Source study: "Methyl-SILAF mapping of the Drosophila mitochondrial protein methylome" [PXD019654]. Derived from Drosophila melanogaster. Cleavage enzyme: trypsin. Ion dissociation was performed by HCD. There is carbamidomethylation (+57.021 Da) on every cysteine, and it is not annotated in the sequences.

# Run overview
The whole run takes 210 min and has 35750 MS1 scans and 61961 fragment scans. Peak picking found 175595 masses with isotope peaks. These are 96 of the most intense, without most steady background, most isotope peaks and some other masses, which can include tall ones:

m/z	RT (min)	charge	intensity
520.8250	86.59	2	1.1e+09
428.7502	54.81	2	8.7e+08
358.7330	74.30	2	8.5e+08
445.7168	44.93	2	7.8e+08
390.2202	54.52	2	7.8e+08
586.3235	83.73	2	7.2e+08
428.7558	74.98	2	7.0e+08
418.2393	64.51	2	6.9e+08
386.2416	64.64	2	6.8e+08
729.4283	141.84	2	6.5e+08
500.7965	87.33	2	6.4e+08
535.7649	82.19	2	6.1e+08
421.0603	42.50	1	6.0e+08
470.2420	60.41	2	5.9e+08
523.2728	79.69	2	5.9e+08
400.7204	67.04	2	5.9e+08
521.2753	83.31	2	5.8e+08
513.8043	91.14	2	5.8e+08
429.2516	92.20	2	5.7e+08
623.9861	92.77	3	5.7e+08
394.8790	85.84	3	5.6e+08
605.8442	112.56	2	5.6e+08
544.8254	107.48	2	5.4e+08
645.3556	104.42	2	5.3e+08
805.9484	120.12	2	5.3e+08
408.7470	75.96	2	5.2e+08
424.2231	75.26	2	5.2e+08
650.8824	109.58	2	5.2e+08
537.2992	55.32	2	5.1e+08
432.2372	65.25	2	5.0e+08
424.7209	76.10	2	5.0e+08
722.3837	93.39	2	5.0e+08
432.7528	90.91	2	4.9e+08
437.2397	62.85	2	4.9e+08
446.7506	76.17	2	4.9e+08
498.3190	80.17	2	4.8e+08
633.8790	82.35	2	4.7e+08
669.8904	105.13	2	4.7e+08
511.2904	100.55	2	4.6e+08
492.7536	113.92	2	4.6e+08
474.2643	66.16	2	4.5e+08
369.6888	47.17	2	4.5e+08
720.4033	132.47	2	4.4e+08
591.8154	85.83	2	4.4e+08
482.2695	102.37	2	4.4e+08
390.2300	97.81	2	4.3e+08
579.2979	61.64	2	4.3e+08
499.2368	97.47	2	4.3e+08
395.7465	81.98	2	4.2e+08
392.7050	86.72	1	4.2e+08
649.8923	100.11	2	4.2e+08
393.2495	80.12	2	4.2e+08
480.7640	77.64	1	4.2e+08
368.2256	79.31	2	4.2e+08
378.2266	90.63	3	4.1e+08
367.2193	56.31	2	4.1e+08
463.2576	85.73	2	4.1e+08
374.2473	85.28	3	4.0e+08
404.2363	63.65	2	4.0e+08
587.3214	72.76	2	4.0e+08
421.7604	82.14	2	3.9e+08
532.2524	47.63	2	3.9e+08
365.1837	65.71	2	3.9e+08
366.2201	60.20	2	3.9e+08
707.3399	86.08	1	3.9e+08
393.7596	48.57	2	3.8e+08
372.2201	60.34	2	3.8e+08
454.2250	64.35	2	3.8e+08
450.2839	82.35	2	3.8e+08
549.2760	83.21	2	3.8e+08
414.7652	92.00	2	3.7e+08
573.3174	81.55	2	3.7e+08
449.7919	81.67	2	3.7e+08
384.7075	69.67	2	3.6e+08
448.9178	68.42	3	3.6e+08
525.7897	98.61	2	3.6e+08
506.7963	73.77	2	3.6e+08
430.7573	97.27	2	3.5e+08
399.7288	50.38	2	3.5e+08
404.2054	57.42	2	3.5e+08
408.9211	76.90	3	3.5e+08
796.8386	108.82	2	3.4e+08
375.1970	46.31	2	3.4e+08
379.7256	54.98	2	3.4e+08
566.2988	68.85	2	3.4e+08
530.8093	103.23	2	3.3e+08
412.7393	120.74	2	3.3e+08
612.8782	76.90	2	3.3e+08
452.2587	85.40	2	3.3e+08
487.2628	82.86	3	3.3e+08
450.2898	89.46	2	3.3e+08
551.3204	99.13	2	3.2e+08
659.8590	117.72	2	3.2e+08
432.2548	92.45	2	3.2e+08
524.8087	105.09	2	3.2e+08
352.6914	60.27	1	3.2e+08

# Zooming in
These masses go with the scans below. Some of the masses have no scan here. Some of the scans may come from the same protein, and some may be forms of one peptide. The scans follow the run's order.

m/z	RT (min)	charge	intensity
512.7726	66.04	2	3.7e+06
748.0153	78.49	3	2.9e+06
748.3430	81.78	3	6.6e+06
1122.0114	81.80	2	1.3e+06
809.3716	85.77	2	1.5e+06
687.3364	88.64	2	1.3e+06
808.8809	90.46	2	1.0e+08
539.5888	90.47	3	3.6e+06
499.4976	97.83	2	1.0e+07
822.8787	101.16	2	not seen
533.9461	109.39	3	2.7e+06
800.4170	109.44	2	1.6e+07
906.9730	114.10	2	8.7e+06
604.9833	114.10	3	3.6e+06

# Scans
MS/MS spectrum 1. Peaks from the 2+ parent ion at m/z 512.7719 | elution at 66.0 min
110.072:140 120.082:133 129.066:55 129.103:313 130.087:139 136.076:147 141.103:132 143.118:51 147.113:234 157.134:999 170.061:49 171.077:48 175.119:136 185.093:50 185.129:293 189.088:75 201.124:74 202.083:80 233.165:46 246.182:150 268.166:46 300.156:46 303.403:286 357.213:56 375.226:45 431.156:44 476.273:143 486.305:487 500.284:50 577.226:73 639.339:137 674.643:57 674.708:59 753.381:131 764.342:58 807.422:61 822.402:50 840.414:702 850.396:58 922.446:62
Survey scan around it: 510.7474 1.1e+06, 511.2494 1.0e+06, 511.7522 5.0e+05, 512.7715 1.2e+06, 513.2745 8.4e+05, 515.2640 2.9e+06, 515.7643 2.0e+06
Interpreted peaks: 147.113 = y1 +K, 246.182 = y2 +V, 375.226 = y3 +E, 476.273 = y4 +T, 639.339 = y5 +Y, 753.381 = y6 +N, 840.414 = y7 +S, 185.129 = b2 +AL, 129.103 = y1-H2O, 130.087 = y1-NH3, 357.213 = y3-H2O, 822.402 = y7-H2O, 157.134 = a2, 201.124 = int LS, 202.083 = int SN, 136.076 = imm. Y
Best match: ALSNYTEVK
Probability: 0.99
Protein: aldehyde dehydrogenase (NAD(+)) (Q4QPQ0)

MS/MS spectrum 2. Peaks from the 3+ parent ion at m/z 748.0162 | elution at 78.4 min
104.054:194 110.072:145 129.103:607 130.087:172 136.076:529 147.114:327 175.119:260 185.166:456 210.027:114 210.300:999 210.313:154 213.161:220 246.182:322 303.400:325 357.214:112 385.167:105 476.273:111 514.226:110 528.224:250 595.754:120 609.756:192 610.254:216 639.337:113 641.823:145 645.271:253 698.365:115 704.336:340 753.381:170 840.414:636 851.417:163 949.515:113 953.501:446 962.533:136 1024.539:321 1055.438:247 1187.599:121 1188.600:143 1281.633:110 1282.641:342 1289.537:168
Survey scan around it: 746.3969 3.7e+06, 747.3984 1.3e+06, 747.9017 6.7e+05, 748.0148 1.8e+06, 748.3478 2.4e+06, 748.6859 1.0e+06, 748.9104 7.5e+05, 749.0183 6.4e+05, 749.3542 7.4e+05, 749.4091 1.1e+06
Against scan 1, this peptide measures about 1217.50 Da heavier. Shared peaks include scan 1's y1, y2, y4, y5, y6 and y7.
Interpreted peaks: 147.114 = y1 +K, 246.182 = y2 +V, 476.273 = y4 +TE, 639.337 = y5 +Y, 753.381 = y6 +N, 840.414 = y7 +S, 953.501 = y8 +L, 1024.539 = y9 +A, 1187.599 = y10 +Y, 704.336 = y19^3+, 1055.438 = b10, 528.224 = b10^2+, 609.756 = b11^2+ +Y, 1289.537 = b12 +A, 645.271 = b12^2+, 129.103 = y1-H2O, 130.087 = y1-NH3, 357.214 = y3-H2O, 104.054 = imm. M, 110.072 = imm. H, 136.076 = imm. Y, 610.254 = b11^2+ iso1, 1188.600 = y10 iso1
Best match: MSGHGRENGEYALSNYTEVK
Probability: 0.90
Protein: aldehyde dehydrogenase (NAD(+)) (Q4QPQ0)

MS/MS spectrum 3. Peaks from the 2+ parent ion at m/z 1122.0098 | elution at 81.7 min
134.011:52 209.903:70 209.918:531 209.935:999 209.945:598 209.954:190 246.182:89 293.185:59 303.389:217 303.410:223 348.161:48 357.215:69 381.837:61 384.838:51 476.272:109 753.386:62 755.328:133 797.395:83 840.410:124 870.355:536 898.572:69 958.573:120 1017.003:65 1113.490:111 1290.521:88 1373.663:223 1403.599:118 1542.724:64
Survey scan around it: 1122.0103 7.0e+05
Against scan 2, the neutral mass is about 0.98 Da heavier. The peaks in common include that scan's y2, y4, y6 and y7. Shifted by that mass: that scan's b12 to 1290.521.
Interpreted peaks: 246.182 = y2 +VK, 476.272 = y4 +TE, 753.386 = y6 +NY, 840.410 = y7 +S, 1373.663 = y12, 755.328 = b7, 870.355 = b8 +N(deam), 1290.521 = b12, 1403.599 = b13 +L, 357.215 = y3-H2O, 1113.490 = prec-NH3^2+
Best match: MSGHGREN(deam)GEYALSNYTEVK
Probability: 0.90
Protein: aldehyde dehydrogenase (NAD(+)) (Q4QPQ0)

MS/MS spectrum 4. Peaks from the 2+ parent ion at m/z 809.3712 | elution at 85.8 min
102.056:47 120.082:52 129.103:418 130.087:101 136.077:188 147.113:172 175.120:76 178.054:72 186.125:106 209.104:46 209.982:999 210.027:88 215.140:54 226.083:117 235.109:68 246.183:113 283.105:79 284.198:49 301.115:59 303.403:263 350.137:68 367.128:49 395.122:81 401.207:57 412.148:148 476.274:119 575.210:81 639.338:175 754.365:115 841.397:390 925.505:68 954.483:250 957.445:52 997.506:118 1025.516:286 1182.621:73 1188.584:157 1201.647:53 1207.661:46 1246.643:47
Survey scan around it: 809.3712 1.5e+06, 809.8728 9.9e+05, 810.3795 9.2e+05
Compared with scan 1, this peptide measures about 593.20 Da heavier. Recurring here: scan 1's y1, y2, y4 and y5.
Interpreted peaks: 147.113 = y1 +K, 246.183 = y2 +V, 476.274 = y4 +TE, 639.338 = y5 +Y, 754.365 = y6 +N(deam), 841.397 = y7 +S, 954.483 = y8 +L, 1025.516 = y9 +A, 1188.584 = y10 +Y, 301.115 = b3 +ENG, 129.103 = y1-H2O, 130.087 = y1-NH3, 226.083 = b2-H2O, 283.105 = b3-H2O, 412.148 = b4-H2O, 575.210 = b5-H2O, 102.056 = a1, 235.109 = int YA, 350.137 = int GEY, 136.077 = imm. Y
Best match: ENGEYALSN(deam)YTEVK
Probability: 0.99
Protein: aldehyde dehydrogenase (NAD(+)) (Q4QPQ0)

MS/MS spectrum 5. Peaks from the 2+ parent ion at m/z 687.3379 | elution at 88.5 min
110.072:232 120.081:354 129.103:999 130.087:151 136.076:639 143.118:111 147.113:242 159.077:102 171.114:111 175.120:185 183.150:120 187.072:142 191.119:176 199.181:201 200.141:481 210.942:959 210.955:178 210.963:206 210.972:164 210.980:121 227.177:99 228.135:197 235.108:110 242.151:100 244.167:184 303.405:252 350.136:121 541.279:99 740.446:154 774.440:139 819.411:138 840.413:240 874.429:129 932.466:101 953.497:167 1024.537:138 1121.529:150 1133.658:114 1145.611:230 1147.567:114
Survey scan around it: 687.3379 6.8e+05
Compared with scan 2, the neutral mass is about 868.37 Da lighter. Recurring here: that scan's y1, y7, y8 and y9. Moved by the same mass: scan 2's b10 to 187.072 (b2 here).
Interpreted peaks: 147.113 = y1 +K, 840.413 = y7, 953.497 = y8 +L, 1024.537 = y9 +A, 187.072 = b2 +GE, 350.136 = b3 +Y, 129.103 = y1-H2O, 130.087 = y1-NH3, 159.077 = a2, 136.076 = imm. Y
Best match: GEYALSNYTEVK
Probability: 0.90
Protein: aldehyde dehydrogenase (NAD(+)) (Q4QPQ0)

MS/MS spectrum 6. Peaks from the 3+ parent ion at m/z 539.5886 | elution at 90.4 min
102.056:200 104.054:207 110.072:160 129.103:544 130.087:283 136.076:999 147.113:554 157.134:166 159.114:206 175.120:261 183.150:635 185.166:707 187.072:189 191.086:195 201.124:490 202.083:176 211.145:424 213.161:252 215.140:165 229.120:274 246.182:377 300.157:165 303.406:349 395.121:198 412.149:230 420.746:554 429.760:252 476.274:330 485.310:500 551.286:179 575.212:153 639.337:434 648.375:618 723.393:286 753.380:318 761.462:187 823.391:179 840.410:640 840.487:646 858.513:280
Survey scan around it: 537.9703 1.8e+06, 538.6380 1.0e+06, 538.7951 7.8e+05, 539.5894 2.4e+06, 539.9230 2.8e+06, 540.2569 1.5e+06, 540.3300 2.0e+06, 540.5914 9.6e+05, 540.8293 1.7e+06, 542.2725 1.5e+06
Compared with scan 4, the neutral mass is about 0.98 Da lighter. Recurring here: scan 4's y1, y2, y4 and y5. Shifted by that mass: that scan's y6 to 753.380, y7 to 840.410.
Interpreted peaks: 147.113 = y1 +K, 246.182 = y2 +V, 476.274 = y4 +TE, 639.337 = y5 +Y, 753.380 = y6 +N, 840.410 = y7 +S, 129.103 = y1-H2O, 130.087 = y1-NH3, 823.391 = y7-NH3, 412.149 = b4-H2O, 575.212 = b5-H2O, 102.056 = a1, 136.076 = imm. Y
Best match: ENGEYALSNYTEVK
Probability: 0.90
Protein: aldehyde dehydrogenase (NAD(+)) (Q4QPQ0)
Probably mixed in: MSPIYPQLK, 2+, precursor 538.80. Ions: 485.310 = y4, 648.375 = y5, 761.462 = y6, 858.513 = y7

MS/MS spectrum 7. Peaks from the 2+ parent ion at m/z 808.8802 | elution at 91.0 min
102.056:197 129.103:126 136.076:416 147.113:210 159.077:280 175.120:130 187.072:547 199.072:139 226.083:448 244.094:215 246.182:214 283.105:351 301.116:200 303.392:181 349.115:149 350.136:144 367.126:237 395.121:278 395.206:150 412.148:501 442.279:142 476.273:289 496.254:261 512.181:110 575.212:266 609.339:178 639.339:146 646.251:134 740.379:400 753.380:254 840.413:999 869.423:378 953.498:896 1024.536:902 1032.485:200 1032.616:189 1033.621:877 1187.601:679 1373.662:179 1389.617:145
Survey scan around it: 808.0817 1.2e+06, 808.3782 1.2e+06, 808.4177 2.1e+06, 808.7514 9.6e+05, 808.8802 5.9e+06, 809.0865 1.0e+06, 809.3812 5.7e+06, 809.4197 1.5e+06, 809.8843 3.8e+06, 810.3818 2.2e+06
Same neutral mass as scan 6, at another charge. The peaks in common include scan 6's y1, y2, y4, y5, y6 and y7.
Interpreted peaks: 147.113 = y1 +K, 246.182 = y2 +V, 476.273 = y4 +TE, 639.339 = y5 +Y, 753.380 = y6 +N, 840.413 = y7 +S, 953.498 = y8 +L, 1024.536 = y9 +A, 1187.601 = y10 +Y, 1373.662 = y12 +GE, 244.094 = b2 +EN, 301.116 = b3 +G, 129.103 = y1-H2O, 226.083 = b2-H2O, 283.105 = b3-H2O, 412.148 = b4-H2O, 575.212 = b5-H2O, 646.251 = b6-H2O, 102.056 = a1, 159.077 = int GE-CO, 187.072 = int GE, 350.136 = int GEY, 136.076 = imm. Y
Best match: ENGEYALSNYTEVK
Probability: 0.99
Protein: aldehyde dehydrogenase (NAD(+)) (Q4QPQ0)

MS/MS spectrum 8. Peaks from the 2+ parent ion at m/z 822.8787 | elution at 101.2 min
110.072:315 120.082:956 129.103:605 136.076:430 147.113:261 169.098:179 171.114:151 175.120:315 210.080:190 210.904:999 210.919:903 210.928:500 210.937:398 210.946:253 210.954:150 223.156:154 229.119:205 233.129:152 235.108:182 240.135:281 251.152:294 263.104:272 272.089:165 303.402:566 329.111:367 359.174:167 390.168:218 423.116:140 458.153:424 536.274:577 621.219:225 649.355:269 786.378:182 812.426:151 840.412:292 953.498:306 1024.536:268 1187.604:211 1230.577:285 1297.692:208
Relative to scan 7, this peptide measures about 28.00 Da heavier. Recurring here: that scan's y1, y7, y8, y9 and y10. Shifted by that mass: that scan's b2 to 272.089, b3 to 329.111.
Interpreted peaks: 147.113 = y1 +K, 840.412 = y7, 953.498 = y8 +L, 1024.536 = y9 +A, 1187.604 = y10 +Y, 272.089 = b2 +(fo)-EN, 329.111 = b3 +G, 458.153 = b4 +E, 621.219 = b5 +Y, 129.103 = y1-H2O, 136.076 = imm. Y
Best match: (fo)-ENGEYALSNYTEVK
Probability: 0.90
Protein: aldehyde dehydrogenase (NAD(+)) (Q4QPQ0)

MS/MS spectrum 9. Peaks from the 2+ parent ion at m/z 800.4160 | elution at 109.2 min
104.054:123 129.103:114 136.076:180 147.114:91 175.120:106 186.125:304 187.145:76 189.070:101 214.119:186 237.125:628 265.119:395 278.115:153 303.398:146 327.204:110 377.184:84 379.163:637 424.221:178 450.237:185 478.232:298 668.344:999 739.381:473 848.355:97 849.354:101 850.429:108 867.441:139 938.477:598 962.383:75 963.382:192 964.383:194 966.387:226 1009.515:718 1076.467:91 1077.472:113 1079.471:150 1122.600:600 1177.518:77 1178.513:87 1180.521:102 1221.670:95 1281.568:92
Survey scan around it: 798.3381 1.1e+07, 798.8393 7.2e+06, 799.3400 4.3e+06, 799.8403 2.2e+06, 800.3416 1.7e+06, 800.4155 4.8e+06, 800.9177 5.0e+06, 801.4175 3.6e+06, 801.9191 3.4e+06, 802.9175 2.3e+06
Interpreted peaks: 147.114 = y1 +K, 424.221 = y4 +GGY, 668.344 = y6 +PF, 739.381 = y7 +A, 867.441 = y8 +Q, 938.477 = y9 +A, 1009.515 = y10 +A, 1122.600 = y11 +L, 1221.670 = y12 +V, 265.119 = b2 +TY, 379.163 = b3 +N, 478.232 = b4 +V, 129.103 = y1-H2O, 237.125 = a2, 450.237 = a4, 186.125 = int NV-CO, 214.119 = int NV, 278.115 = int YN, 327.204 = int NVL, 377.184 = int YNV, 136.076 = imm. Y
Best match: TYNVLAAQAPFGGYK
Probability: 0.99
Protein: aldehyde dehydrogenase (NAD(+)) (Q4QPQ0)

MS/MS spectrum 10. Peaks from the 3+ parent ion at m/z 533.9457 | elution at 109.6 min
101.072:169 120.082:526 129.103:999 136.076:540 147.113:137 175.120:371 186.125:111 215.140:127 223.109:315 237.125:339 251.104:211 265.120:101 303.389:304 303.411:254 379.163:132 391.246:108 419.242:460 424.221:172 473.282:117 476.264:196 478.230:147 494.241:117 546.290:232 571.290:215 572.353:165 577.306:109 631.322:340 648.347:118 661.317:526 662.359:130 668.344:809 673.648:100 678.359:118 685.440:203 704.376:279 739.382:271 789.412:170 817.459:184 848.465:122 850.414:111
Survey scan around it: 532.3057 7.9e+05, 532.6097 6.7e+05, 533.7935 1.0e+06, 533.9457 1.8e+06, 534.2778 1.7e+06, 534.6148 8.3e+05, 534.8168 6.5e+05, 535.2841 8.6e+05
Same neutral mass as scan 9, in a different charge state and at about the same time. Shared peaks include that scan's b2, b3, b4, y1, y4, y6 and y7.
Interpreted peaks: 147.113 = y1 +K, 424.221 = y4 +GGY, 571.290 = y5 +F, 668.344 = y6 +P, 739.382 = y7 +A, 265.120 = b2 +TY, 379.163 = b3 +N, 478.230 = b4 +V, 662.359 = b6 +LA, 129.103 = y1-H2O, 850.414 = y8-NH3, 237.125 = a2, 101.072 = imm. Q, 120.082 = imm. F, 136.076 = imm. Y
Best match: TYNVLAAQAPFGGYK
Probability: 0.99
Protein: aldehyde dehydrogenase (NAD(+)) (Q4QPQ0)

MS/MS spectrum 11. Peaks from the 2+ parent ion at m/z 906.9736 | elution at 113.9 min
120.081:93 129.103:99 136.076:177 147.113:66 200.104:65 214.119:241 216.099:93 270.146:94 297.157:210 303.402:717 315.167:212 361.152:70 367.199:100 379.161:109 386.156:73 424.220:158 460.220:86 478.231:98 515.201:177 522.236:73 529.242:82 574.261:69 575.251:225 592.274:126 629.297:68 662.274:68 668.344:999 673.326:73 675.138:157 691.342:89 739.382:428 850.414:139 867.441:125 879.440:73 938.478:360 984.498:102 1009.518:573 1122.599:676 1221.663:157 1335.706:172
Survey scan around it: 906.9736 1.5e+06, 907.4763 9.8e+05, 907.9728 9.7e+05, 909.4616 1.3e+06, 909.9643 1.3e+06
Against scan 9, the neutral mass is about 213.12 Da heavier. The peaks in common include that scan's y4, y6, y7, y8, y9, y10, y11 and y12. Shifted by that mass: scan 9's b2 to 478.231 (b4 here), b3 to 592.274 (b5 here), b4 to 691.342 (b6 here).
Interpreted peaks: 147.113 = y1 +K, 367.199 = y3 +GY, 424.220 = y4 +G, 668.344 = y6 +PF, 739.382 = y7 +A, 867.441 = y8 +Q, 938.478 = y9 +A, 1009.518 = y10 +A, 1122.599 = y11 +L, 1221.663 = y12 +V, 1335.706 = y13 +N, 214.119 = b2 +VN, 315.167 = b3 +T, 478.231 = b4 +Y, 592.274 = b5 +N, 691.342 = b6 +V, 129.103 = y1-H2O, 850.414 = y8-NH3, 297.157 = b3-H2O, 460.220 = b4-H2O, 574.261 = b5-H2O, 575.251 = b5-NH3, 673.326 = b6-H2O, 200.104 = int AQ, 216.099 = int NT, 361.152 = int NTY-H2O, 379.161 = int NTY, 522.236 = int PFGGY, 120.081 = imm. F, 136.076 = imm. Y
Best match: VNTYNVLAAQAPFGGYK
Probability: 0.99
Protein: aldehyde dehydrogenase (NAD(+)) (Q4QPQ0)

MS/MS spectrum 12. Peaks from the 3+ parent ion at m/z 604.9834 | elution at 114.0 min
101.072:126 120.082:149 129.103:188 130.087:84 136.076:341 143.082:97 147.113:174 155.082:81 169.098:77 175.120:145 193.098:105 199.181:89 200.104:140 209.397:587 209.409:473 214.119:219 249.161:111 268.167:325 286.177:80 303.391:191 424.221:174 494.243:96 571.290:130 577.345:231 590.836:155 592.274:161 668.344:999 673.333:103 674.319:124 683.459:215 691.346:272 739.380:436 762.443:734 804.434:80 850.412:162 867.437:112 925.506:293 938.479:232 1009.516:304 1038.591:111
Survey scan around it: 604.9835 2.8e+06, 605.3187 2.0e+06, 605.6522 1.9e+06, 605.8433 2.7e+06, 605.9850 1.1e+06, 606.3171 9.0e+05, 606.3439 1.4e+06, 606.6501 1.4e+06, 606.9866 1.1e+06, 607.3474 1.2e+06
The same neutral mass as scan 11, in a different charge state and at about the same time. Recurring here: that scan's b6, y1, y4, y6, y7, y8, y9 and y10.
Interpreted peaks: 147.113 = y1 +K, 424.221 = y4 +GGY, 571.290 = y5 +F, 668.344 = y6 +P, 739.380 = y7 +A, 867.437 = y8 +Q, 938.479 = y9 +A, 1009.516 = y10 +A, 214.119 = b2 +VN, 592.274 = b5 +TYN, 691.346 = b6 +V, 804.434 = b7 +L, 129.103 = y1-H2O, 130.087 = y1-NH3, 850.412 = y8-NH3, 673.333 = b6-H2O, 674.319 = b6-NH3, 143.082 = int AA, 169.098 = int AP, 200.104 = int AQ, 101.072 = imm. Q, 120.082 = imm. F, 136.076 = imm. Y
Best match: VNTYNVLAAQAPFGGYK
Probability: 0.99
Protein: aldehyde dehydrogenase (NAD(+)) (Q4QPQ0)

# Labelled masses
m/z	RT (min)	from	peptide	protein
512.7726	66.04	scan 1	ALSNYTEVK	aldehyde dehydrogenase (NAD(+)) (Q4QPQ0)
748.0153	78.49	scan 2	MSGHGRENGEYALSNYTEVK	aldehyde dehydrogenase (NAD(+)) (Q4QPQ0)
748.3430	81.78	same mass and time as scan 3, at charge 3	MSGHGREN(deam)GEYALSNYTEVK	aldehyde dehydrogenase (NAD(+)) (Q4QPQ0)
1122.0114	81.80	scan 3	MSGHGREN(deam)GEYALSNYTEVK	aldehyde dehydrogenase (NAD(+)) (Q4QPQ0)
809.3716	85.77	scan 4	ENGEYALSN(deam)YTEVK	aldehyde dehydrogenase (NAD(+)) (Q4QPQ0)
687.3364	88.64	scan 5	GEYALSNYTEVK	aldehyde dehydrogenase (NAD(+)) (Q4QPQ0)
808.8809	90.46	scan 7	ENGEYALSNYTEVK	aldehyde dehydrogenase (NAD(+)) (Q4QPQ0)
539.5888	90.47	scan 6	ENGEYALSNYTEVK	aldehyde dehydrogenase (NAD(+)) (Q4QPQ0)
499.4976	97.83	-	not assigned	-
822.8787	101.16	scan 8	(fo)-ENGEYALSNYTEVK	aldehyde dehydrogenase (NAD(+)) (Q4QPQ0)
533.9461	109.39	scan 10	TYNVLAAQAPFGGYK	aldehyde dehydrogenase (NAD(+)) (Q4QPQ0)
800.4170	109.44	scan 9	TYNVLAAQAPFGGYK	aldehyde dehydrogenase (NAD(+)) (Q4QPQ0)
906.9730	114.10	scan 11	VNTYNVLAAQAPFGGYK	aldehyde dehydrogenase (NAD(+)) (Q4QPQ0)
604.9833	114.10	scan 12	VNTYNVLAAQAPFGGYK	aldehyde dehydrogenase (NAD(+)) (Q4QPQ0)

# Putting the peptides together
- Scans 1, 2, 3, 4, 5, 6, 7, 8, 9, 10, 11 and 12: 6 peptides of aldehyde dehydrogenase (NAD(+)) (Q4QPQ0). These scans cover residues 516-552 of its 563 residues.